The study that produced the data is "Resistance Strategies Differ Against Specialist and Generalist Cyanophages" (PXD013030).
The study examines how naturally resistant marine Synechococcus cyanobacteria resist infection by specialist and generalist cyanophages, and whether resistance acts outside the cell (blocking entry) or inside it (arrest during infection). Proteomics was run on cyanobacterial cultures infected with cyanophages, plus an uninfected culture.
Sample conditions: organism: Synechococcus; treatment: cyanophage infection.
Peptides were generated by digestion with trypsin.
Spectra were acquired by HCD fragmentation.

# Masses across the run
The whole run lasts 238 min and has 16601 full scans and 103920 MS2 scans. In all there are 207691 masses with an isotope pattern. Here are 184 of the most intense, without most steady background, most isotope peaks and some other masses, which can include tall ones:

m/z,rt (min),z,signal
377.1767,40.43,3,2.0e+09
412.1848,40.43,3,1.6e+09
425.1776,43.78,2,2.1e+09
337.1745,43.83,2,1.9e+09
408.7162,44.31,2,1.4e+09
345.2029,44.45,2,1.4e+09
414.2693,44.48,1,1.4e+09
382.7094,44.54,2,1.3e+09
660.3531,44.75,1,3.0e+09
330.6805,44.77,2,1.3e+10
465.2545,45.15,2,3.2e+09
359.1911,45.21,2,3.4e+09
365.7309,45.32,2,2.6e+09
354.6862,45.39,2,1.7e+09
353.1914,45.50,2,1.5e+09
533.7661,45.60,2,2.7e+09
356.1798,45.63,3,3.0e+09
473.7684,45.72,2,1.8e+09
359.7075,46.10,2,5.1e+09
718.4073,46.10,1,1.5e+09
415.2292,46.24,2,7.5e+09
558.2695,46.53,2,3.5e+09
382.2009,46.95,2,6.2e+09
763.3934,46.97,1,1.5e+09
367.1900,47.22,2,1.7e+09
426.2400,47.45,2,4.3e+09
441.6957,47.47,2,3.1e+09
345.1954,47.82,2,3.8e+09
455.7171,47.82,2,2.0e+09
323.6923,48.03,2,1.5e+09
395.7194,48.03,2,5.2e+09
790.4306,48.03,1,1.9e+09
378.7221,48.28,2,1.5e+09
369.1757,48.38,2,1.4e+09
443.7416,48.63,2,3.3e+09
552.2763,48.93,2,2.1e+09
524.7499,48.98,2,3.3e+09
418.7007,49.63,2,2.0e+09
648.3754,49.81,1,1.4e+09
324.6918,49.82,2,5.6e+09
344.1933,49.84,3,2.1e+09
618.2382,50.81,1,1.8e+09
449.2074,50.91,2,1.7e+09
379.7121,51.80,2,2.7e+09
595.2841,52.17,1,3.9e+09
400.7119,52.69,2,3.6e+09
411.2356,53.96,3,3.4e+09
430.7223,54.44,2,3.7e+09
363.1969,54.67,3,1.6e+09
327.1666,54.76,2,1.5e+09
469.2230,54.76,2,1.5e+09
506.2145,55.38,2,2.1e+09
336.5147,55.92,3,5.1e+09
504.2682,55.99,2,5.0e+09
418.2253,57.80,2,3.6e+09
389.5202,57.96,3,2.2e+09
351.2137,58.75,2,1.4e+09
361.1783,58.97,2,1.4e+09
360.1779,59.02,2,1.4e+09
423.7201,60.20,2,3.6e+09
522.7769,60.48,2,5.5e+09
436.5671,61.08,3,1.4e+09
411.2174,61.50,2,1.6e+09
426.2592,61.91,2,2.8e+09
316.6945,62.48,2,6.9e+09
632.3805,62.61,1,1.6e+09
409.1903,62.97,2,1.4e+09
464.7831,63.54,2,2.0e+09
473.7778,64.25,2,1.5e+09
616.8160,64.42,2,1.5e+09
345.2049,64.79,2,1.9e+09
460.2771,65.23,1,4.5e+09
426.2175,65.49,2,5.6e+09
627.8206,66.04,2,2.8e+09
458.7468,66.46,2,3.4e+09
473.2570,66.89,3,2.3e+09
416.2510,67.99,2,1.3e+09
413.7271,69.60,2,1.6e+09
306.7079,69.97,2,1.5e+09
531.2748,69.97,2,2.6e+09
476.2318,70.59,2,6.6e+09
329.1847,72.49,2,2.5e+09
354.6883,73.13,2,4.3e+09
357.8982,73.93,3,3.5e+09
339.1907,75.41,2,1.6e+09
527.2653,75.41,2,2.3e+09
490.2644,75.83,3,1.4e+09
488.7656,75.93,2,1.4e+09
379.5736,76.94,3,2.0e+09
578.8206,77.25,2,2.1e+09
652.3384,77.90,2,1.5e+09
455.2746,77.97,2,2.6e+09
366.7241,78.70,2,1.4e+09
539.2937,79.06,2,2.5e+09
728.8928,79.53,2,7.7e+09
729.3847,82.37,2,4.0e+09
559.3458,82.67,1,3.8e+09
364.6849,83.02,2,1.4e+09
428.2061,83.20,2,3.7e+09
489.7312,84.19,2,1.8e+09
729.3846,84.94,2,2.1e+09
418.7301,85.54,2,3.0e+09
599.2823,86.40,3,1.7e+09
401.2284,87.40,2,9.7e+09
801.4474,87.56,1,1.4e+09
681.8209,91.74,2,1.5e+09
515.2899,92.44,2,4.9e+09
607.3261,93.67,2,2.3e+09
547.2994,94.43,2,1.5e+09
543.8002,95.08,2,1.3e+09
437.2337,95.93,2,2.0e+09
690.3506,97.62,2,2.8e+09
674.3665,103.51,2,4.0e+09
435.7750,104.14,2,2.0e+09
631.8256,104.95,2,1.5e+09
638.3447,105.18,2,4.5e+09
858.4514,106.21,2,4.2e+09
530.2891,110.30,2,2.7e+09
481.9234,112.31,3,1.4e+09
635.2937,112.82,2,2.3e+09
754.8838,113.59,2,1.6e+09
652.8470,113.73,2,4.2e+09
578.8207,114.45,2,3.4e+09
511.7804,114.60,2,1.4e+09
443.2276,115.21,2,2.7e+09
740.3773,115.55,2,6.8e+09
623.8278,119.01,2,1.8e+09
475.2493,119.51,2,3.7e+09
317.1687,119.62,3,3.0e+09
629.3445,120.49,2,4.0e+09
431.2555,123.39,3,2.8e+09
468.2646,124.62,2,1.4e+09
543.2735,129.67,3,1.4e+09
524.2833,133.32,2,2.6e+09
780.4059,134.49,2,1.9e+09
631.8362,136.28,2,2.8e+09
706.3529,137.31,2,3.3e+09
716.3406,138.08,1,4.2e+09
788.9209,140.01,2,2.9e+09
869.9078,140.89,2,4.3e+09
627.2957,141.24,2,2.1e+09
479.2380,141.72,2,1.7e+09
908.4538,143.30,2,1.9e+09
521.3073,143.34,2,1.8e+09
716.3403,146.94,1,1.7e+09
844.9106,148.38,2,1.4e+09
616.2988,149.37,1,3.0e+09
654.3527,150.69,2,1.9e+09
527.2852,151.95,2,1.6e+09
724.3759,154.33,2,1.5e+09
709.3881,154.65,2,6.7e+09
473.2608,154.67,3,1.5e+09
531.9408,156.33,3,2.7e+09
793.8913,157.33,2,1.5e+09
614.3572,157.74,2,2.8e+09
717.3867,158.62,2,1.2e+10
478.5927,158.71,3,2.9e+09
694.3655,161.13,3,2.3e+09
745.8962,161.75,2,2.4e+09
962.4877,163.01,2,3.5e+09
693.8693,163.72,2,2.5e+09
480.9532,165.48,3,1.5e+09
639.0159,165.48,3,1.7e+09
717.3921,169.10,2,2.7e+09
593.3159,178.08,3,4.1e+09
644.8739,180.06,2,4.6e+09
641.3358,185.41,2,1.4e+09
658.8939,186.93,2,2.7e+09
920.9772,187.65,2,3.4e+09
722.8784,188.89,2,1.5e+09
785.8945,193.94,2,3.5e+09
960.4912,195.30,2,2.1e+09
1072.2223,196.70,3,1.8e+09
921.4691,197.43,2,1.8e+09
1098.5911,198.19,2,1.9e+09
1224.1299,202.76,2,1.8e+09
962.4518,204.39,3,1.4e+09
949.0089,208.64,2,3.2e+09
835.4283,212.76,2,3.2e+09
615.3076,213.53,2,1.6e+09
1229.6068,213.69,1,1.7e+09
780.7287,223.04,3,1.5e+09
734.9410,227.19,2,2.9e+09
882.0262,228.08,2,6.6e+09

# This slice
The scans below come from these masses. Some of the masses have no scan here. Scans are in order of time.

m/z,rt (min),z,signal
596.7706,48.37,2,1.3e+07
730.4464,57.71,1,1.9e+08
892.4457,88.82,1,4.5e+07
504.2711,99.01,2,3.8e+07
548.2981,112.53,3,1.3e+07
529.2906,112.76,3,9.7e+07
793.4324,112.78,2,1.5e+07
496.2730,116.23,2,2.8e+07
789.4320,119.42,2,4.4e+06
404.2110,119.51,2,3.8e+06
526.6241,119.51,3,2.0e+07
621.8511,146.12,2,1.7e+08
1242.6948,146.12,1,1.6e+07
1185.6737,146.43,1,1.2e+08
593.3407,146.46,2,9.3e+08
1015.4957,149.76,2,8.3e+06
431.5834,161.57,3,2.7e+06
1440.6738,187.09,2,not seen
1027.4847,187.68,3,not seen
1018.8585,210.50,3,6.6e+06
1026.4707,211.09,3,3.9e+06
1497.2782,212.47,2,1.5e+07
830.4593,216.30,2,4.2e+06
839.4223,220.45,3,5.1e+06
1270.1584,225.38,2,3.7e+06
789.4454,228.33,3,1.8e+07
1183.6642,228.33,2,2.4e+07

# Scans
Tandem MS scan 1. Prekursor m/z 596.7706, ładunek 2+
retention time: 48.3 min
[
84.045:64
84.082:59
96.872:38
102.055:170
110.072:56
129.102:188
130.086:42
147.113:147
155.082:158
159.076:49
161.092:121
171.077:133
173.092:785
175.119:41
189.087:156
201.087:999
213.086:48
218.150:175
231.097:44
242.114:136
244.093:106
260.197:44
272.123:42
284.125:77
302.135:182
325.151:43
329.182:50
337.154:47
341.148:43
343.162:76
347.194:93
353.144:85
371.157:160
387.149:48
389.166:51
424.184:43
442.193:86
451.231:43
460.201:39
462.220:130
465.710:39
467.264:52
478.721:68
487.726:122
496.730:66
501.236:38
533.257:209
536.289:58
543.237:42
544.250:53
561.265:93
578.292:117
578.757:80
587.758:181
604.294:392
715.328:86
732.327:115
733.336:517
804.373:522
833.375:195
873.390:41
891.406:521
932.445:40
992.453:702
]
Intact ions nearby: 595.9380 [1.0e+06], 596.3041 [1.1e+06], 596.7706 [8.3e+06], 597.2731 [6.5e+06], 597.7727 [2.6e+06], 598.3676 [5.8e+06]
Fragment ions: 84.05 Imm-E-H2O | 84.08 Imm-K-NH3 | 102.06 Imm-E | 129.10 y1-H2O | 130.09 y1-NH3 | 147.11 y1 | 159.08 int. SA | 161.09 int. TS-CO | 171.08 int. TS-H2O | 173.09 a2 | 189.09 int. TS | 201.09 b2 | 213.09 int. ET-H2O | 218.15 y2 | 231.10 int. ET | 272.12 int. AEA | 284.13 b3-H2O | 302.14 b3 | 329.18 y3-H2O | 343.16 int. AEAA | 347.19 y3 | 371.16 b4-H2O | 387.15 int. EAAD | 389.17 b4 | 442.19 b5-H2O | 460.20 b5 | 462.22 y4 | 487.73 y10-H2O²⁺ | 496.73 y10²⁺ | 533.26 y5 | 604.29 y6 | 715.33 y7-H2O | 733.34 y7 | 804.37 y8 | 873.39 y9-H2O | 891.41 y9 | 992.45 y10
Candidate: AETSAEAADEAK
Confidence: 99%

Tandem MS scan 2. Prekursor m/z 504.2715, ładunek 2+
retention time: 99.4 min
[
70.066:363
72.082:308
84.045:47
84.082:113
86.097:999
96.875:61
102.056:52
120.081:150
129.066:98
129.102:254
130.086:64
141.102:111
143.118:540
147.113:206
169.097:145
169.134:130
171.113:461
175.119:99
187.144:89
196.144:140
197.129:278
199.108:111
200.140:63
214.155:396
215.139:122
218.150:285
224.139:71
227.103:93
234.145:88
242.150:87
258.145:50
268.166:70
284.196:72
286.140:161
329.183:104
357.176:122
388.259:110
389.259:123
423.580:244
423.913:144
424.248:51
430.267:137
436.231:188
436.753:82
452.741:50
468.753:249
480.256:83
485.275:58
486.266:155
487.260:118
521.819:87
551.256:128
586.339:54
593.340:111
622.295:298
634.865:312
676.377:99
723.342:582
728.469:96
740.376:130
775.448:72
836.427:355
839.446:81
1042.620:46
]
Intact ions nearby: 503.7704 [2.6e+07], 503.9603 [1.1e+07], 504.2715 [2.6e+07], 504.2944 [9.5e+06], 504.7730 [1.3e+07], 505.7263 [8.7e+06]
Fragment ions: 70.07 Imm-P | 72.08 Imm-V | 86.10 Imm-L/I | 141.10 a2 | 169.10 b2 | 175.12 y1 | 268.17 b3 | 436.75 y8-CH4SO²⁺ | 468.75 y8²⁺ | 480.26 y4 | 593.34 y5 | 676.38 y6-CH4SO | 740.38 y6 | 775.45 y7-CH4SO | 839.45 y7
Candidate: APVM(ox)LAAYR
Confidence: 95%
Further peaks fit a co-eluting peptide: AVITADGGFR, 2+, precursor 503.77. Ions: 171.11 b2 | 284.20 b3 | 436.23 y4 | 551.26 y5 | 622.30 y6 | 723.34 y7 | 836.43 y8

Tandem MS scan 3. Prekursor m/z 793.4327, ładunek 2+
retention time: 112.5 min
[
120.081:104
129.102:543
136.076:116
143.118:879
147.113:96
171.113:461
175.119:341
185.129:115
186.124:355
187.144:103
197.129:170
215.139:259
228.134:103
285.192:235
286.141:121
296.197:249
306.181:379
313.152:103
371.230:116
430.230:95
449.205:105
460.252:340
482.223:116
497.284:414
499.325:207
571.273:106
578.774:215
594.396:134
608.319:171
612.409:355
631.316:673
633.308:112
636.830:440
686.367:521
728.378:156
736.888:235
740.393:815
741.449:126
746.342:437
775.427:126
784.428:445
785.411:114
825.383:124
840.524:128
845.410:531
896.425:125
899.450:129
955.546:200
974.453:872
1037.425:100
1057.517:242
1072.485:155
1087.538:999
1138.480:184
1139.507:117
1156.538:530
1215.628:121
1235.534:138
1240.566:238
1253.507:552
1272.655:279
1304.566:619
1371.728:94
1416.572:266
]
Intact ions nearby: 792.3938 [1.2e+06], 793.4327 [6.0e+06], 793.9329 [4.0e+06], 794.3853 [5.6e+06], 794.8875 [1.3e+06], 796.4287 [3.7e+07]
Fragment ions: 175.12 y1 | 186.12 int. GK | 187.14 a2 | 197.13 b2-H2O | 215.14 b2 | 285.19 int. VGK | 286.14 int. PST | 296.20 b3-H2O | 371.23 b4 | 460.25 y4 | 499.33 b5 | 594.40 b6-H2O | 608.32 y11²⁺ | 612.41 b6 | 631.32 y6 | 636.83 y12²⁺ | 686.37 y13²⁺ | 728.38 y14-NH3²⁺ | 736.89 y14²⁺ | 741.45 b7 | 746.34 y7 | 784.43 precursor-H2O²⁺ | 840.52 b8 | 845.41 y8 | 955.55 b9 | 974.45 y9 | 1087.54 y10 | 1215.63 y11 | 1272.66 y12 | 1371.73 y13
Candidate: LTVGKLEVDGNPSTR
Confidence: 99%

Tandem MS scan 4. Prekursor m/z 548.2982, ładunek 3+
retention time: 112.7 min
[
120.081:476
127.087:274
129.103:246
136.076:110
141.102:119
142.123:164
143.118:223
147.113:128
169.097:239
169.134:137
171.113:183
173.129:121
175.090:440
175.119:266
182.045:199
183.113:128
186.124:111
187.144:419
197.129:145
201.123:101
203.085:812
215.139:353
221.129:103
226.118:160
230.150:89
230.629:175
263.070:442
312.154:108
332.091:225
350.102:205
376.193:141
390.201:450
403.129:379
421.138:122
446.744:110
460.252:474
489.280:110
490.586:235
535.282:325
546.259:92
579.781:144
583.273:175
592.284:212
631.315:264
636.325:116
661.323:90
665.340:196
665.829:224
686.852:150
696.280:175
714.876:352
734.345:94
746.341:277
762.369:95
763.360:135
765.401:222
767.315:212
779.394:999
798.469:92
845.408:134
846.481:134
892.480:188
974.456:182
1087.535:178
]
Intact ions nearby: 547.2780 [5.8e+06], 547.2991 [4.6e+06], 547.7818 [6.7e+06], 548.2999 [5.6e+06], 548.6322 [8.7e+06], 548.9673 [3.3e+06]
Compared with scan 3, the neutral mass is about 57.02 Da heavier. Shared peaks include that scan's b2, y1, y4, y6, y7, y8, y9 and y10. Shifted by that mass, divided by the ion's charge: that scan's b7 to 798.47, y12²⁺ to 665.34, y13²⁺ to 714.88, y14²⁺ to 765.40.
Fragment ions: 175.12 y1 | 187.14 a2 | 197.13 b2-H2O | 215.14 b2 | 230.63 y4²⁺ | 460.25 y4 | 631.32 y6 | 665.34 y12²⁺ | 714.88 y13²⁺ | 746.34 y7 | 765.40 y14²⁺ | 798.47 b7 | 845.41 y8 | 974.46 y9 | 1087.54 y10
Candidate: LTVGK(cam)LEVDGNPSTR
Confidence: 70%

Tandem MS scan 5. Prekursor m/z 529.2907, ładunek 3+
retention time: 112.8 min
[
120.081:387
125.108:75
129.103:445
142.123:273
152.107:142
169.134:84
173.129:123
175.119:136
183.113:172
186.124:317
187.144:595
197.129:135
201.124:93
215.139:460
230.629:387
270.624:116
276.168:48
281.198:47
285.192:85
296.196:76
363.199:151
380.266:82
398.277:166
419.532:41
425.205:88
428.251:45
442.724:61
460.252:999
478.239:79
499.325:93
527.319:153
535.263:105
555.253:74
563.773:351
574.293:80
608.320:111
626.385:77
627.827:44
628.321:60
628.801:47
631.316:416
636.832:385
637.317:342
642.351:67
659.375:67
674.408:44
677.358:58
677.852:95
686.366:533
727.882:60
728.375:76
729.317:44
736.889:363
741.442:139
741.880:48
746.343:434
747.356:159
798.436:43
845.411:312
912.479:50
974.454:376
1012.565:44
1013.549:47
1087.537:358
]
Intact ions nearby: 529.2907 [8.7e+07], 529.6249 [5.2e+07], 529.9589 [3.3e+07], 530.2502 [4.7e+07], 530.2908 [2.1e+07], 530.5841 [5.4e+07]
The same neutral mass as scan 3, at another charge and at about the same time. Recurring here: that scan's y7, y8, y9, y10, y11²⁺, y12²⁺, y13²⁺ and y14²⁺.
Fragment ions: 173.13 int. TV-CO | 175.12 y1 | 183.11 int. TV-H2O | 186.12 int. GK | 187.14 a2 | 197.13 b2-H2O | 201.12 int. TV | 215.14 b2 | 230.63 y4²⁺ | 276.17 y2 | 285.19 int. VGK | 296.20 b3-H2O | 363.20 y3 | 398.28 int. VGKL | 428.25 int. GKLE | 460.25 y4 | 499.33 b5 | 535.26 y10-H2O²⁺ | 574.29 y5 | 608.32 y11²⁺ | 627.83 y12-H2O²⁺ | 628.32 y12-NH3²⁺ | 631.32 y6 | 636.83 y12²⁺ | 677.36 y13-H2O²⁺ | 677.85 y13-NH3²⁺ | 686.37 y13²⁺ | 727.88 y14-H2O²⁺ | 728.38 y14-NH3²⁺ | 729.32 y7-NH3 | 736.89 y14²⁺ | 746.34 y7 | 845.41 y8 | 974.45 y9 | 1012.57 b10 | 1087.54 y10
Candidate: LTVGKLEVDGNPSTR
Confidence: 99%

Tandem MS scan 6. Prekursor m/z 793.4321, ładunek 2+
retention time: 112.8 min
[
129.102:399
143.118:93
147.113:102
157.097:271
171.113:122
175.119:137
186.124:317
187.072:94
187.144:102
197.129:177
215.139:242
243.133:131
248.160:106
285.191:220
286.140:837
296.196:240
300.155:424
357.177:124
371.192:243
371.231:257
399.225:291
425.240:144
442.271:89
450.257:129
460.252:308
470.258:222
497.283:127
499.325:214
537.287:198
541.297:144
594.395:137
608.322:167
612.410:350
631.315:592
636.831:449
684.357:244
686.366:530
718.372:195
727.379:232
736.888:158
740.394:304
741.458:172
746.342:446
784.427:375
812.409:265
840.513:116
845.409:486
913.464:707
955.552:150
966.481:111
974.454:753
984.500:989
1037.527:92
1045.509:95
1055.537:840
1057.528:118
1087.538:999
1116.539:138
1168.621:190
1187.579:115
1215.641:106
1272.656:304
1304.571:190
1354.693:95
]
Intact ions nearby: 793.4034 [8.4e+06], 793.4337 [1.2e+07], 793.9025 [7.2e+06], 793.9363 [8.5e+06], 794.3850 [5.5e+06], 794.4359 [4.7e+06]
Same neutral mass as scan 5, in a different charge state and at about the same time. The peaks in common include scan 5's y7, y8, y9, y10, y11²⁺, y12²⁺, y13²⁺ and y14²⁺.
Fragment ions: 129.10 int. VG-CO | 157.10 int. VG | 175.12 y1 | 186.12 int. GK | 187.14 a2 | 197.13 b2-H2O | 215.14 b2 | 243.13 int. LE | 285.19 int. VGK | 286.14 int. PST | 296.20 b3-H2O | 371.23 b4 | 460.25 y4 | 499.33 b5 | 594.40 b6-H2O | 608.32 y11²⁺ | 612.41 b6 | 631.32 y6 | 636.83 y12²⁺ | 686.37 y13²⁺ | 736.89 y14²⁺ | 741.46 b7 | 746.34 y7 | 784.43 precursor-H2O²⁺ | 840.51 b8 | 845.41 y8 | 955.55 b9 | 974.45 y9 | 1087.54 y10 | 1215.64 y11 | 1272.66 y12 | 1354.69 y13-NH3
Candidate: LTVGKLEVDGNPSTR
Confidence: 99%

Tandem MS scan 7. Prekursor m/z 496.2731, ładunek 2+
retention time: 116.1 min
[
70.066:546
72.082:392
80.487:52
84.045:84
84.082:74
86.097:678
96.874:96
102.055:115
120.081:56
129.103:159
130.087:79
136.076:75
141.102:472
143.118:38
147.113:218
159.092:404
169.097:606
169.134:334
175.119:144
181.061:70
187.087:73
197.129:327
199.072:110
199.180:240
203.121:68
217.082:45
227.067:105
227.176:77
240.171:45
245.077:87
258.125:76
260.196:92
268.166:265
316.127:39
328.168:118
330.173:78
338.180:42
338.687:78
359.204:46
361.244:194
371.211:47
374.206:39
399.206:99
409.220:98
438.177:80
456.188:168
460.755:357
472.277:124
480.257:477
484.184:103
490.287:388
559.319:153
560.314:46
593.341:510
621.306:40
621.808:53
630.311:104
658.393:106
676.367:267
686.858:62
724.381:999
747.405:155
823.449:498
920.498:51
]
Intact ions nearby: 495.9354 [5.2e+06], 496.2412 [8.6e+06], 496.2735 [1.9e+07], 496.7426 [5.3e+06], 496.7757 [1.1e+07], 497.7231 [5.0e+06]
Relative to scan 2, this peptide measures about 16.00 Da lighter. Shared peaks include scan 2's b2, b3, y1, y4 and y5. Shifted by that mass, divided by the ion's charge: that scan's y6 to 724.38, y7 to 823.45, y8²⁺ to 460.76.
Fragment ions: 70.07 Imm-P | 72.08 Imm-V | 86.10 Imm-L/I | 136.08 Imm-Y | 141.10 a2 | 169.10 b2 | 169.13 int. PV-CO | 175.12 y1 | 197.13 int. PV | 240.17 a3 | 268.17 b3 | 328.17 int. PVM | 338.18 y2 | 371.21 a4 | 399.21 b4 | 409.22 y3 | 460.76 y8²⁺ | 480.26 y4 | 593.34 y5 | 724.38 y6 | 823.45 y7 | 920.50 y8
Candidate: APVMLAAYR
Confidence: 99%
Further peaks fit a co-eluting peptide: EDAWETLK, 2+, precursor 496.24. Ions: 147.11 y1 | 245.08 b2 | 260.20 y2 | 361.24 y3 | 490.29 y4 | 676.37 y5 | 747.41 y6

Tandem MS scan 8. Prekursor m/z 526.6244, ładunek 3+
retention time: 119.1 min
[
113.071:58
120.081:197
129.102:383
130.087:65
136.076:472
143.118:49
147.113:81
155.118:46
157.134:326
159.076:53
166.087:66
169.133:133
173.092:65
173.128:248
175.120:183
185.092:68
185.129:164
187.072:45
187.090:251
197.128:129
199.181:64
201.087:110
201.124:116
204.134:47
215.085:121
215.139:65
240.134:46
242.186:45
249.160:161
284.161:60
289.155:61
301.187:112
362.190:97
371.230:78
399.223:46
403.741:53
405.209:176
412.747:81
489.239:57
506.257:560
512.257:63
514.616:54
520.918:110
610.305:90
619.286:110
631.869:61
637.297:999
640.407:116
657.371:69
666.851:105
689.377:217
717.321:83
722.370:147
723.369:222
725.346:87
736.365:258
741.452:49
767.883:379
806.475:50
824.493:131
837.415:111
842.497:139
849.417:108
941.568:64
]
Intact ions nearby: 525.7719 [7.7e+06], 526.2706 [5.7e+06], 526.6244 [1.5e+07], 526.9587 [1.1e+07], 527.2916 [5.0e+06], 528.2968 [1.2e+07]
Fragment ions: 175.12 y1 | 242.19 b2 | 371.23 b3 | 399.22 int. EIGV | 405.21 y3 | 412.75 b8-H2O²⁺ | 506.26 y4 | 619.29 y5-H2O | 637.30 y5 | 640.41 b6 | 736.37 y6 | 741.45 b7 | 824.49 b8-H2O | 837.42 y7 | 842.50 b8 | 941.57 b9
Candidate: LKEIGVTTVMTTER
Confidence: 98%

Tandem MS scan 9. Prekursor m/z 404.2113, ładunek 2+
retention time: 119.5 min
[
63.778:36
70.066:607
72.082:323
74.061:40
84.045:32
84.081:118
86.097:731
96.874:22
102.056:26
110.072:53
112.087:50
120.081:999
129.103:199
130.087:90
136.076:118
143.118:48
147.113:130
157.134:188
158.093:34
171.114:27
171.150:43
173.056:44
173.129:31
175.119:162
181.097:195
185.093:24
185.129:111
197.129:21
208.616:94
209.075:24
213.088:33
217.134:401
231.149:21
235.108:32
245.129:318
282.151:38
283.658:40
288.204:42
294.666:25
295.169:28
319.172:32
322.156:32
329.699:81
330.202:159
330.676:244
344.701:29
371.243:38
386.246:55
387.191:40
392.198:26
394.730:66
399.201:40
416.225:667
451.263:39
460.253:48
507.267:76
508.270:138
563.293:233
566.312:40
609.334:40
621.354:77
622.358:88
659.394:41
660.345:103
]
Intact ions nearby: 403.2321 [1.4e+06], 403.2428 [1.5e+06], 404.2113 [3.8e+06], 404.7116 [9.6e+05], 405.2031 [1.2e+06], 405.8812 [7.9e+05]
Fragment ions: 70.07 Imm-P | 112.09 Imm-R-NH3 | 120.08 Imm-F | 158.09 y1-NH3 | 175.12 y1 | 208.62 y4²⁺ | 217.13 a2 | 245.13 b2 | 282.15 y5²⁺ | 319.17 y3 | 330.68 y6²⁺ | 392.20 b3 | 399.20 y4-NH3 | 416.23 y4 | 563.29 y5 | 660.35 y6
Candidate: FPFPGSR
Confidence: 95%

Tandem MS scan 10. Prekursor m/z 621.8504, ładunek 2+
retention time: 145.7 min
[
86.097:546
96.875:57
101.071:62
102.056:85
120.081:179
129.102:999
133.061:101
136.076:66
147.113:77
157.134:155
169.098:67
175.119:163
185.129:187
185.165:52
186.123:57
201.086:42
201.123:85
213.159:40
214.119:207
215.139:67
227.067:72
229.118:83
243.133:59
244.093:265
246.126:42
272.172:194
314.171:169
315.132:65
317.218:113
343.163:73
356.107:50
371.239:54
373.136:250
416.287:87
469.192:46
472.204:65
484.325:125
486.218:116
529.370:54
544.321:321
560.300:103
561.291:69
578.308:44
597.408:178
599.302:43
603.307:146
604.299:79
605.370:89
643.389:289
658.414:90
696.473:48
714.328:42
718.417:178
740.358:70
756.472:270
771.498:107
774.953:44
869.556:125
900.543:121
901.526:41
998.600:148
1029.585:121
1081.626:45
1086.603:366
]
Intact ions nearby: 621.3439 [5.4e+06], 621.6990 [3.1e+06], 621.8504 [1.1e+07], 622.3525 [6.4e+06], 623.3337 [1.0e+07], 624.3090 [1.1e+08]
Fragment ions: 86.10 Imm-L/I | 102.06 Imm-E | 129.10 a1 | 147.11 y1 | 186.12 a2 | 214.12 b2 | 317.22 y3 | 343.16 b3 | 416.29 y4 | 472.20 b4 | 529.37 y5 | 658.41 y6 | 714.33 b6 | 771.50 y7 | 900.54 y8 | 1029.59 y9 | 1086.60 y10
Candidate: (cam)-VGEEIEIVGIK
Confidence: 85%

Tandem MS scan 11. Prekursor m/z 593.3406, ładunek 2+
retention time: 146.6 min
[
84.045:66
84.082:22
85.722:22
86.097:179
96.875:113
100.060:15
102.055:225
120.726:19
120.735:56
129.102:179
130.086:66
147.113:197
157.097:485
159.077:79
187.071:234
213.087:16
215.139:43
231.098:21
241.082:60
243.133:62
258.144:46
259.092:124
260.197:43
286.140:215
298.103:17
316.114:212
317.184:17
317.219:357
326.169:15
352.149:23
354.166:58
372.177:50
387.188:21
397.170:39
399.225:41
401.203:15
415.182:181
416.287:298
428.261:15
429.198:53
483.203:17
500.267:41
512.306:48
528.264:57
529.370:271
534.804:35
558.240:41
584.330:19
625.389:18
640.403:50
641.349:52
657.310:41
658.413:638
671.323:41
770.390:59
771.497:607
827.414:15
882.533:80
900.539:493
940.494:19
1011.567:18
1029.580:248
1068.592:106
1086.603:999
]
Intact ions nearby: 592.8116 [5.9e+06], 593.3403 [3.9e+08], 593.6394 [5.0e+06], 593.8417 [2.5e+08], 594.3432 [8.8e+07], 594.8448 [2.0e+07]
Against scan 10, this peptide measures about 57.02 Da lighter. Recurring here: scan 10's y3, y4, y5, y6, y7, y8, y9 and y10. Moved by the same mass: scan 10's b2 to 157.10, b3 to 286.14, b4 to 415.18, b6 to 657.31.
Fragment ions: 84.05 Imm-E-H2O | 84.08 Imm-K-NH3 | 86.10 Imm-L/I | 102.06 Imm-E | 129.10 a2 | 130.09 y1-NH3 | 147.11 y1 | 157.10 b2 | 159.08 int. GE-CO | 187.07 int. GE | 215.14 int. EI-CO | 231.10 int. EE-CO | 241.08 int. EE-H2O | 243.13 int. EI | 258.14 a3 | 259.09 int. EE | 260.20 y2 | 286.14 b3 | 298.10 int. GEE-H2O | 316.11 int. GEE | 317.22 y3 | 354.17 int. EEI-H2O | 372.18 int. EEI | 387.19 a4 | 397.17 b4-H2O | 399.23 int. EIVG | 415.18 b4 | 416.29 y4 | 429.20 int. GEEI | 500.27 a5 | 528.26 b5 | 529.37 y5 | 534.80 y10-H2O²⁺ | 584.33 precursor-H2O²⁺ | 640.40 y6-H2O | 657.31 b6 | 658.41 y6 | 770.39 b7 | 771.50 y7 | 882.53 y8-H2O | 900.54 y8 | 1011.57 y9-H2O | 1029.58 y9 | 1068.59 y10-H2O | 1086.60 y10
Candidate: VGEEIEIVGIK
Confidence: 99%

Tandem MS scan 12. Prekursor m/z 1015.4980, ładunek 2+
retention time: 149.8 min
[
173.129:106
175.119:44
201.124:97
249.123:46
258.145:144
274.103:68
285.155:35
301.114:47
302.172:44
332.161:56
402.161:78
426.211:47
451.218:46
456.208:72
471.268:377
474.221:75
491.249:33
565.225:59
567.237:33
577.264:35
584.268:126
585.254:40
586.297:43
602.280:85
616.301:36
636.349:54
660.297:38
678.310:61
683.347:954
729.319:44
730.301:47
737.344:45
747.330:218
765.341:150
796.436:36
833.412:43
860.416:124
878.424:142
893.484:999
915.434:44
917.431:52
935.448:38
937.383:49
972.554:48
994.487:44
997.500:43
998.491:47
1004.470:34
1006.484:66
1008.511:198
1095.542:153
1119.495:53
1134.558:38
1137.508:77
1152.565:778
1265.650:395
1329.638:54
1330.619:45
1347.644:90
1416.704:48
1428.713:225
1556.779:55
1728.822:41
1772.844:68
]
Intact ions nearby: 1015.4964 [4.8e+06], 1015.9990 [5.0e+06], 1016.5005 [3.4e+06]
Fragment ions: 173.13 a2 | 201.12 b2 | 258.15 y3 | 274.10 int. TGD | 301.11 int. GDQ | 302.17 b3 | 402.16 int. TGDQ | 426.21 int. PDGR | 456.21 b5-H2O | 471.27 y5 | 474.22 b5 | 584.27 b6-H2O | 585.25 b6-NH3 | 586.30 y6 | 602.28 b6 | 636.35 int. PLPDGR | 683.35 y7 | 737.34 a7 | 747.33 b7-H2O | 765.34 b7 | 796.44 y8 | 860.42 b8-H2O | 878.42 b8 | 893.48 y9 | 915.43 y18²⁺ | 917.43 b9-H2O | 935.45 b9 | 1004.47 b10-H2O | 1006.48 precursor-H2O²⁺ | 1008.51 y10 | 1095.54 y11 | 1119.50 b11-H2O | 1134.56 y12-H2O | 1137.51 b11 | 1152.57 y12 | 1265.65 y13 | 1329.64 b13-H2O | 1330.62 b13-NH3 | 1347.64 b13 | 1428.71 y14 | 1556.78 y15 | 1728.82 y17 | 1772.84 b17
Candidate: SLTGDQYLGSDPLPDGRPAA
Confidence: 99%

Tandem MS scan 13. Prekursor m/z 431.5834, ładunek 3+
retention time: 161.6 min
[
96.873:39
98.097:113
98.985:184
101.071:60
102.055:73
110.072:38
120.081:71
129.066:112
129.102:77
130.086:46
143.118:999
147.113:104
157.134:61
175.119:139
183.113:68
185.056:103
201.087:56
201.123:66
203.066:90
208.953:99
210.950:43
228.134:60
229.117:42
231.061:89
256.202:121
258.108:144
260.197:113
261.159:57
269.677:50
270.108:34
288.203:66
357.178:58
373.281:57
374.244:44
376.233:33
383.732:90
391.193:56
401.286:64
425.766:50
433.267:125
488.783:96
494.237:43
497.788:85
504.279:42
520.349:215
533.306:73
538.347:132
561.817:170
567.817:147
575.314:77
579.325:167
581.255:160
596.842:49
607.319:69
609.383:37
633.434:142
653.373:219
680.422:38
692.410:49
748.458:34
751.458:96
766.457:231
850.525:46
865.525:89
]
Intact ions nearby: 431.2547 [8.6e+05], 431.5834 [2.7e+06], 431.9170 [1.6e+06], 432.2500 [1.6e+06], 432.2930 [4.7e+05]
Fragment ions: 101.07 int. GA-CO | 102.06 Imm-E | 110.07 Imm-H | 129.07 int. GA | 143.12 a1 | 175.12 y1 | 201.09 int. AE | 201.12 int. EV-CO | 228.13 b2 | 229.12 int. EV | 258.11 int. GAE | 269.68 y4²⁺ | 288.20 y2 | 357.18 int. GAEV | 383.73 y6²⁺ | 401.29 y3 | 433.27 y7²⁺ | 488.78 y8-H2O²⁺ | 497.79 y8²⁺ | 533.31 y9²⁺ | 538.35 y4 | 561.82 y10²⁺ | 653.37 y5 | 766.46 y6 | 865.53 y7
Candidate: (cam)-LGAEVIDHLLR
Confidence: 85%

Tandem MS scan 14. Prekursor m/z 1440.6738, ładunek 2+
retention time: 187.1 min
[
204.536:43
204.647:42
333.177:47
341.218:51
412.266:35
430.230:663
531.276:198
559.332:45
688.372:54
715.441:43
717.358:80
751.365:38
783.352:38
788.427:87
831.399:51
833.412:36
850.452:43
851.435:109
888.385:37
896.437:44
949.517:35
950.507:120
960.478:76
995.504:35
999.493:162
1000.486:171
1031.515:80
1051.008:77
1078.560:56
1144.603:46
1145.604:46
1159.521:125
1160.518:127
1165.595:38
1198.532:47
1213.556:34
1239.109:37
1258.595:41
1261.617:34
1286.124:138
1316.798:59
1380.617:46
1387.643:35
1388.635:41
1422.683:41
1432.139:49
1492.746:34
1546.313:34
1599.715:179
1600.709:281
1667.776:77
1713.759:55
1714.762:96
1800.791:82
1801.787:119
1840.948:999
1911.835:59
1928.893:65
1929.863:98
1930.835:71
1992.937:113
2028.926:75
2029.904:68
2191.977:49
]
Fragment ions: 333.18 y3 | 751.37 y7 | 783.35 b8-H2O | 1213.56 b12 | 1380.62 y12 | 1432.14 precursor-NH3²⁺ | 1667.78 y15 | 1992.94 y18
Candidate: LVADEESGSPEVSTVEEEELSALM(ox)GEK
Confidence: 60%

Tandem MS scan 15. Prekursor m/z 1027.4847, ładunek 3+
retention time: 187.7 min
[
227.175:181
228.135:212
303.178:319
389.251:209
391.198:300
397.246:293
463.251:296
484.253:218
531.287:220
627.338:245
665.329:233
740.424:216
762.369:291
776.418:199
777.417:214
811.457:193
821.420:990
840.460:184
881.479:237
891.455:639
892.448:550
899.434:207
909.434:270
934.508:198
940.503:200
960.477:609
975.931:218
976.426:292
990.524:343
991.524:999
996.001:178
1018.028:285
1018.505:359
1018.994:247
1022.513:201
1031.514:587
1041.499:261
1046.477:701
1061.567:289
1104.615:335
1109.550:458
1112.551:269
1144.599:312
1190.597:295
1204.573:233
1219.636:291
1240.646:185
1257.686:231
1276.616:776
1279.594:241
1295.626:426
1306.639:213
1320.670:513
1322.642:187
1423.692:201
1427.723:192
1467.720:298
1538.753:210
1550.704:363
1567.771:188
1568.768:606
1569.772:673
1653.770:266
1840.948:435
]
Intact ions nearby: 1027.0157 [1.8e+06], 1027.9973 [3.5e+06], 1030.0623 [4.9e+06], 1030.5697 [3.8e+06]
Fragment ions: 463.25 y4 | 776.42 y7-H2O | 777.42 y7-NH3 | 840.46 b8 | 881.48 y8 | 1041.50 y9 | 1204.57 y10
Candidate: FPLAPSNISAGTVSC(cam)TGN(deam)TYC(cam)SFALTNTK
Confidence: 50%
Alternatives: FPLAPSNISAGTVSC(cam)TGNTYC(cam)SFALTNTK at M+1 10%
A deamidated peptide is hard to tell from a heavier isotope of the unmodified one.

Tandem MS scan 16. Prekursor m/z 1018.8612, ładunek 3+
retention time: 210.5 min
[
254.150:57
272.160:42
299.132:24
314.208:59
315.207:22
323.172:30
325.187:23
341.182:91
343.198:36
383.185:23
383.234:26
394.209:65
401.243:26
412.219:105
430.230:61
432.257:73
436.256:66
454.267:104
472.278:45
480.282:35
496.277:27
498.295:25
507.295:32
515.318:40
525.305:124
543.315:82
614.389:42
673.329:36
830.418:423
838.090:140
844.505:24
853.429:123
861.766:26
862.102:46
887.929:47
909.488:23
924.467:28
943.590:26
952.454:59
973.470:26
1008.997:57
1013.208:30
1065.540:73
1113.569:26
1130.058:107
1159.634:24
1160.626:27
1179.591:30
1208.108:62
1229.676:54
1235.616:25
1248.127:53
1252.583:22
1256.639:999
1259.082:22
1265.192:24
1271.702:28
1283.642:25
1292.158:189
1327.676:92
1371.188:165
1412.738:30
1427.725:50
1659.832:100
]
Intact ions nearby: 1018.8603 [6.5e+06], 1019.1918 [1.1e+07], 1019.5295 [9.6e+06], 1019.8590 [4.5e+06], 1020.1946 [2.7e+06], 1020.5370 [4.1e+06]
Fragment ions: 254.15 int. PGV | 272.16 int. LSA | 314.21 b3 | 325.19 int. APGV | 343.20 int. LSAA | 383.23 b4-H2O | 401.24 b4 | 432.26 y4 | 454.27 b5-H2O | 472.28 b5 | 496.28 int. PGVEL | 515.32 a6 | 525.31 b6-H2O | 543.32 b6 | 830.42 y15²⁺ | 887.93 y16²⁺ | 952.45 y17²⁺ | 973.47 y9 | 1009.00 y18²⁺ | 1065.54 y19²⁺ | 1130.06 y20²⁺ | 1179.59 y21²⁺ | 1208.11 y22²⁺ | 1248.13 y23-NH3²⁺ | 1256.64 y23²⁺ | 1283.64 y24-NH3²⁺ | 1292.16 y24²⁺ | 1327.68 y25²⁺ | 1371.19 y26²⁺ | 1427.73 y27²⁺ | 1659.83 y15
Candidate: SLLSAAPGVELIEDPATNRFPMPTDVTGR
Confidence: 99%

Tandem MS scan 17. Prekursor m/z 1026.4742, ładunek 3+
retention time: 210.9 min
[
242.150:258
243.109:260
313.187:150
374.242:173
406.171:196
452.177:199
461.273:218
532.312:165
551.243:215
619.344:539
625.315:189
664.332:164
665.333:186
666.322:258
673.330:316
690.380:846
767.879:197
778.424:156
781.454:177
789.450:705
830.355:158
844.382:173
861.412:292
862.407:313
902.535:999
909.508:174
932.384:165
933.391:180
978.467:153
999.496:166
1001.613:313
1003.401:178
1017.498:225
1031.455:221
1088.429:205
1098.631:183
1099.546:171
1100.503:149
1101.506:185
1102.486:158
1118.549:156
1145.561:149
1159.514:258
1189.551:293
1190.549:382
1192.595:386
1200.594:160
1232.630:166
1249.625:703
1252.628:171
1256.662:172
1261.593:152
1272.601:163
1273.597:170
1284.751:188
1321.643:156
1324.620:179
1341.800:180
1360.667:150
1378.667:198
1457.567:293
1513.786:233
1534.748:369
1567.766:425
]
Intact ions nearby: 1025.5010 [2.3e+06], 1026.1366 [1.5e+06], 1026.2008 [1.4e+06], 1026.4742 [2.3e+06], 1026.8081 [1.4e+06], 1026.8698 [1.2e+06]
Fragment ions: 313.19 b3 | 374.24 y4 | 461.27 y5 | 532.31 y6 | 619.34 y7 | 690.38 y8 | 789.45 y9 | 830.36 b8 | 902.54 y10 | 1001.61 y11 | 1088.43 b10 | 1284.75 y13
Candidate: IAQSAEDDEEDDASSGDGPWVLVASASGLGK at M+1
Confidence: 90%

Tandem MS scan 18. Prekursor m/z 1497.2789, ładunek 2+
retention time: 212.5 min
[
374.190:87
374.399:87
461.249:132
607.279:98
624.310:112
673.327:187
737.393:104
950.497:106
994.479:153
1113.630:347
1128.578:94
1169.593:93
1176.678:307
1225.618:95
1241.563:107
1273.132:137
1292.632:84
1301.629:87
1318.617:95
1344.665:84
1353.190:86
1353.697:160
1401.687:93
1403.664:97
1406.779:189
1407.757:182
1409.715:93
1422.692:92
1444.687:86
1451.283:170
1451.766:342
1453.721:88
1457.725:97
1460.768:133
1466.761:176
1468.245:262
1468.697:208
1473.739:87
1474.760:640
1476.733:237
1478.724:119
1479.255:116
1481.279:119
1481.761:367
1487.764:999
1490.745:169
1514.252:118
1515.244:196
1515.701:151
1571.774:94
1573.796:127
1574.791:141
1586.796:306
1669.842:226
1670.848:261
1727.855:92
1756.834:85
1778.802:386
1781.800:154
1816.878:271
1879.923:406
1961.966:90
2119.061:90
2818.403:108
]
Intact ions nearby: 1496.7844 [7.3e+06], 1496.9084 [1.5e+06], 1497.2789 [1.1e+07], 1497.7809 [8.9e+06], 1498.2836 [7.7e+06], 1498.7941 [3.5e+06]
Fragment ions: 607.28 y5-NH3 | 624.31 y5 | 737.39 y6 | 950.50 y8 | 1113.63 b11 | 1128.58 b21²⁺ | 1176.68 y10 | 1225.62 y21²⁺ | 1344.67 y24-NH3²⁺ | 1353.19 y24²⁺ | 1353.70 b13-NH3 | 1406.78 y12 | 1409.72 b26²⁺ | 1457.73 b14 | 1487.76 precursor-H2O²⁺ | 1586.80 b15 | 1669.84 b16-H2O | 1670.85 b16-H2O M+1 | 1816.88 b17 | 1879.92 y16 | 2119.06 y18-H2O | 2818.40 b26
Candidate: SSLPASLSLTRPC(cam)SETELLNVINATYR at M+1
Confidence: 90%

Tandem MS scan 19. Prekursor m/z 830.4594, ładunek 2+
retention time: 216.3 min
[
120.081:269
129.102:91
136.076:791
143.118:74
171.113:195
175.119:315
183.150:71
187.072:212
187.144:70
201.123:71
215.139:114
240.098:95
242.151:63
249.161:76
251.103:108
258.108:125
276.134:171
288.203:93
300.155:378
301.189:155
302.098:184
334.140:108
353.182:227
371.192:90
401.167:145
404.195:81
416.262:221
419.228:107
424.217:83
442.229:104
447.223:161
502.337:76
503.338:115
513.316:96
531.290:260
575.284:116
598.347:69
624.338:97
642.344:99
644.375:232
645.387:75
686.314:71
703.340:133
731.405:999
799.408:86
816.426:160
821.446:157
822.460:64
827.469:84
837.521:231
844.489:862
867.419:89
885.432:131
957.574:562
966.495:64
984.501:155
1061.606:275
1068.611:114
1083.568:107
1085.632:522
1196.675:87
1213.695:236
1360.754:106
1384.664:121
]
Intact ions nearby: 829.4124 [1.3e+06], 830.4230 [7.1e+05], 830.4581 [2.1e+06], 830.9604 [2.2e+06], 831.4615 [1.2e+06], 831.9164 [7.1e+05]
Fragment ions: 120.08 Imm-F | 143.12 a2 | 171.11 b2 | 175.12 y1 | 187.07 int. GE | 201.12 int. LS | 242.15 int. QL | 276.13 int. FQ | 288.20 y2 | 300.16 b3 | 334.14 int. GEF | 404.20 int. FQQ | 416.26 y3 | 419.23 a4 | 447.22 b4 | 531.29 y4 | 575.28 b5 | 598.35 y10-H2O²⁺ | 644.38 y5 | 686.31 b6-NH3 | 703.34 b6 | 731.41 y6 | 816.43 b7 | 821.45 precursor-H2O²⁺ | 827.47 y7-NH3 | 844.49 y7 | 957.57 y8 | 1068.61 y9-NH3 | 1085.63 y9 | 1196.68 y10-NH3 | 1213.70 y10 | 1360.75 y11
Candidate: LGEFQQLLSLDQLR
Confidence: 99%

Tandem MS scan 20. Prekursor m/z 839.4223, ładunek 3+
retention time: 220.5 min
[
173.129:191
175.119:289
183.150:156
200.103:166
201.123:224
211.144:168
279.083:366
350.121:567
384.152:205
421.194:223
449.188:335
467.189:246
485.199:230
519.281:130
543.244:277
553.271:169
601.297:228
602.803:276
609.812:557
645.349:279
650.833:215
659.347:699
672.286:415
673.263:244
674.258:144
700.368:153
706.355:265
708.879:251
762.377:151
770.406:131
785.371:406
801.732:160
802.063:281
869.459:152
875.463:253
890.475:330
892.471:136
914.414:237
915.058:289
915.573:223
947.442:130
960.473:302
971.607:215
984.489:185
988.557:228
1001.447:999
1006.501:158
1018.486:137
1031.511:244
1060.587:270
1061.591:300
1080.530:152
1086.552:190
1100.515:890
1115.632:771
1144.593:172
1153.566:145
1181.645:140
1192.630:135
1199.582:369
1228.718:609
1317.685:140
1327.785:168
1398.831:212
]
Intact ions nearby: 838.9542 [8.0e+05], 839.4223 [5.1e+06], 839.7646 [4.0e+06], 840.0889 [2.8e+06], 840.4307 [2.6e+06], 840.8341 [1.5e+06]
Fragment ions: 175.12 y1 | 183.15 a2 | 211.14 b2 | 543.24 y4 | 601.30 b10-NH3²⁺ | 609.81 b10²⁺ | 650.83 b11-NH3²⁺ | 659.35 b11²⁺ | 672.29 y5 | 700.37 b12-NH3²⁺ | 708.88 b12²⁺ | 785.37 y6 | 801.73 y20³⁺ | 802.06 y20³⁺ M+1 | 914.41 y7 | 1001.45 y8 | 1006.50 y17²⁺ | 1086.55 b9-H2O | 1100.52 y9 | 1153.57 y19²⁺ | 1199.58 y10 | 1317.69 b11
Candidate: LPFFGEK(cam)DLNVVVSELEAC(cam)HR
Confidence: 50%
Alternatives: LPFFGEKD(cam)LNVVVSELEAC(cam)HR 15%; LPFFGE(cam)KDLNVVVSELEAC(cam)HR 10%
Same sequence; the site is what is uncertain.

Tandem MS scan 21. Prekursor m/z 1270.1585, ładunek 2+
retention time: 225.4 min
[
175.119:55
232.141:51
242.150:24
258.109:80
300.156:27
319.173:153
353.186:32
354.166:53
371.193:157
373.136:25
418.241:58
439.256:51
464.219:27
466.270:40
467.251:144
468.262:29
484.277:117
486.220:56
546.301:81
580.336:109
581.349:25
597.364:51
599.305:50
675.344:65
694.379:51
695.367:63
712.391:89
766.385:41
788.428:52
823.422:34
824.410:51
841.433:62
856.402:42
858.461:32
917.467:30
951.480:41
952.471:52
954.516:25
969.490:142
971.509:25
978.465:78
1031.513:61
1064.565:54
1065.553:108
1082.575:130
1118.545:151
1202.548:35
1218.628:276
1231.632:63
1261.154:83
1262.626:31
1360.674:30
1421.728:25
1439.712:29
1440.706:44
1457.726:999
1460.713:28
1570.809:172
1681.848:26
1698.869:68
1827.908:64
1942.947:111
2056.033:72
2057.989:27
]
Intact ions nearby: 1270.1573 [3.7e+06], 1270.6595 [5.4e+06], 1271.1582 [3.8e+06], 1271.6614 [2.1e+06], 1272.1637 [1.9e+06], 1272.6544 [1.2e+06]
Fragment ions: 175.12 y1 | 232.14 y2 | 242.15 int. QL | 258.11 b2 | 319.17 y3 | 353.19 b3-H2O | 354.17 b3-NH3 | 371.19 b3 | 373.14 int. DEQ | 418.24 y4 | 466.27 b4-H2O | 467.25 b4-NH3 | 484.28 b4 | 486.22 int. LDEQ | 546.30 y5 | 580.34 b5-NH3 | 597.36 b5 | 675.34 y6 | 694.38 b6-H2O | 695.37 b6-NH3 | 712.39 b6 | 788.43 y7 | 823.42 b7-H2O | 824.41 b7-NH3 | 841.43 b7 | 917.47 y8 | 951.48 b8-H2O | 952.47 b8-NH3 | 969.49 b8 | 1031.51 y9 | 1064.57 b9-H2O | 1065.55 b9-NH3 | 1082.58 b9 | 1118.55 y10 | 1231.63 y11 | 1261.15 precursor-H2O²⁺ | 1360.67 y12 | 1439.71 y13-H2O | 1440.71 y13-NH3 | 1457.73 y13 | 1570.81 y14 | 1681.85 y15-NH3 | 1698.87 y15 | 1827.91 y16 | 1942.95 y17 | 2056.03 y18
Candidate: QELLLDEQLPELSNELEQVSGR
Confidence: 90%

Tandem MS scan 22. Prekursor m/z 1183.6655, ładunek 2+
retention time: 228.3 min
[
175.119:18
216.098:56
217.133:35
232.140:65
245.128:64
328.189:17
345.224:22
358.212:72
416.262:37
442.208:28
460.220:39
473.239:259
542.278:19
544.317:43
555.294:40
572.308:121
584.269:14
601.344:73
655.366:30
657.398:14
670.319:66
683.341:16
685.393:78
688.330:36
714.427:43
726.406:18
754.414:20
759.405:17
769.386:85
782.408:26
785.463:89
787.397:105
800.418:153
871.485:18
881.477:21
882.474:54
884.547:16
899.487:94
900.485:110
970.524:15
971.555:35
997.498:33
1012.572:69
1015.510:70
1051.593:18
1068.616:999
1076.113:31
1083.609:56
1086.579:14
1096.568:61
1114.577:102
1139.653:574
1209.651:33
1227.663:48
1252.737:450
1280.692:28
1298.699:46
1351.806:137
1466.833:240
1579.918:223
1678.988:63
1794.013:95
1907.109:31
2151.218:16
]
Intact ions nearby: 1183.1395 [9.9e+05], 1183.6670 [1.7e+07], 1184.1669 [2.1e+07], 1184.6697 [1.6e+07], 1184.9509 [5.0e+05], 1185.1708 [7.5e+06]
Fragment ions: 175.12 y1 | 216.10 b2 | 217.13 int. PF-CO | 232.14 y2 | 245.13 int. PF | 328.19 int. LDV | 345.22 y3 | 358.21 int. PFL | 416.26 y4 | 442.21 b4-H2O | 460.22 b4 | 473.24 int. PFLD | 544.32 y5 | 555.29 b5-H2O | 572.31 int. PFLDV | 601.34 y6 | 670.32 b6-H2O | 685.39 int. PFLDVL | 688.33 b6 | 714.43 y7 | 759.41 a7 | 769.39 b7-H2O | 785.46 y8 | 787.40 b7 | 882.47 b8-H2O | 900.49 b8 | 971.56 y10 | 997.50 b9-H2O | 1015.51 b9 | 1051.59 y11-NH3 | 1068.62 y11 | 1076.11 y21²⁺ | 1086.58 a10 | 1096.57 b10-H2O | 1114.58 b10 | 1139.65 y12 | 1209.65 b11-H2O | 1227.66 b11 | 1252.74 y13 | 1280.69 b12-H2O | 1298.70 b12 | 1351.81 y14 | 1466.83 y15 | 1579.92 y16 | 1678.99 y17 | 1794.01 y18 | 1907.11 y19 | 2151.22 y21
Candidate: SQPFLDVLDVLAPSVALGQAIGR
Confidence: 90%

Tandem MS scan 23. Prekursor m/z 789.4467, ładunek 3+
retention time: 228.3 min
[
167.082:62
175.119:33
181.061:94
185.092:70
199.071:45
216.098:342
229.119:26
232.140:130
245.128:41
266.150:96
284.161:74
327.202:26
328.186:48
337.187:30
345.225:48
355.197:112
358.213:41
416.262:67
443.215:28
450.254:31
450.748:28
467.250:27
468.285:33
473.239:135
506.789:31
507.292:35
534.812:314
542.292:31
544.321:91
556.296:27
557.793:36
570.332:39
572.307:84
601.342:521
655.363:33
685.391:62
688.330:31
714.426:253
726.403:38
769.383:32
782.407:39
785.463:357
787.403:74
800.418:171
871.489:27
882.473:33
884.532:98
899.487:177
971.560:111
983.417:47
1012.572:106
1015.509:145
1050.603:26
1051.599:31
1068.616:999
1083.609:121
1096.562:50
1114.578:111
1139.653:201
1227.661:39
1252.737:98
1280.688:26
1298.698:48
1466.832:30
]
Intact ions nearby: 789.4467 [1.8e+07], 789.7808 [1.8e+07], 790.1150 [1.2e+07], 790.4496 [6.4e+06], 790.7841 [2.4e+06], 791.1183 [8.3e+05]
The same neutral mass as scan 22, in a different charge state and at about the same time. Recurring here: that scan's y6, y7, y8, y10, y11, y12, y13 and y15.
Fragment ions: 167.08 int. PS-H2O | 175.12 y1 | 185.09 int. PS | 199.07 b2-NH3 | 216.10 b2 | 229.12 int. LD | 232.14 y2 | 245.13 int. PF | 266.15 int. PSV-H2O | 284.16 int. PSV | 328.19 int. LDV | 345.23 y3 | 355.20 int. APSV | 358.21 int. PFL | 416.26 y4 | 443.22 int. DVLD | 468.29 int. PSVAL | 473.24 int. PFLD | 534.81 y11²⁺ | 544.32 y5 | 570.33 y12²⁺ | 572.31 int. PFLDV | 601.34 y6 | 685.39 y20³⁺ | 688.33 b6 | 714.43 y7 | 769.38 b7-H2O | 785.46 y8 | 787.40 b7 | 882.47 b8-H2O | 884.53 y9 | 971.56 y10 | 1015.51 b9 | 1050.60 y11-H2O | 1051.60 y11-NH3 | 1068.62 y11 | 1096.56 b10-H2O | 1114.58 b10 | 1139.65 y12 | 1227.66 b11 | 1252.74 y13 | 1280.69 b12-H2O | 1298.70 b12 | 1466.83 y15
Candidate: SQPFLDVLDVLAPSVALGQAIGR
Confidence: 90%

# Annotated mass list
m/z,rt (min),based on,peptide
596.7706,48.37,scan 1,AETSAEAADEAK
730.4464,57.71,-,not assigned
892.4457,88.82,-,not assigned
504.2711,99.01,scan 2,APVM(ox)LAAYR
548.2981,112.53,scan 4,LTVGK(cam)LEVDGNPSTR (uncertain)
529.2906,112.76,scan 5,LTVGKLEVDGNPSTR
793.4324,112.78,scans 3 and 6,LTVGKLEVDGNPSTR
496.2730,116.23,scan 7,APVMLAAYR
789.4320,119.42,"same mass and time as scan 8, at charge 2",LKEIGVTTVMTTER
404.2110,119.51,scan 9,FPFPGSR
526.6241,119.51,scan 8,LKEIGVTTVMTTER
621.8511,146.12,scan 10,(cam)-VGEEIEIVGIK
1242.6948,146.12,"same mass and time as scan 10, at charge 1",(cam)-VGEEIEIVGIK
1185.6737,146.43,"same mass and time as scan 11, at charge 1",VGEEIEIVGIK
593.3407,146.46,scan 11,VGEEIEIVGIK
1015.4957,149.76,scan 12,SLTGDQYLGSDPLPDGRPAA
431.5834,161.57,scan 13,(cam)-LGAEVIDHLLR
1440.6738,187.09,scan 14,LVADEESGSPEVSTVEEEELSALM(ox)GEK (uncertain)
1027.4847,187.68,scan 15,FPLAPSNISAGTVSC(cam)TGN(deam)TYC(cam)SFALTNTK (only a guess)
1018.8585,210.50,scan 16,SLLSAAPGVELIEDPATNRFPMPTDVTGR
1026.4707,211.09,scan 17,IAQSAEDDEEDDASSGDGPWVLVASASGLGK at M+1
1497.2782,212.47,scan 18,SSLPASLSLTRPC(cam)SETELLNVINATYR at M+1
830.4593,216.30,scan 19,LGEFQQLLSLDQLR
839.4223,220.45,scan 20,LPFFGEK(cam)DLNVVVSELEAC(cam)HR (only a guess)
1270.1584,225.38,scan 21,QELLLDEQLPELSNELEQVSGR
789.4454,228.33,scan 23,SQPFLDVLDVLAPSVALGQAIGR
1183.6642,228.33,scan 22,SQPFLDVLDVLAPSVALGQAIGR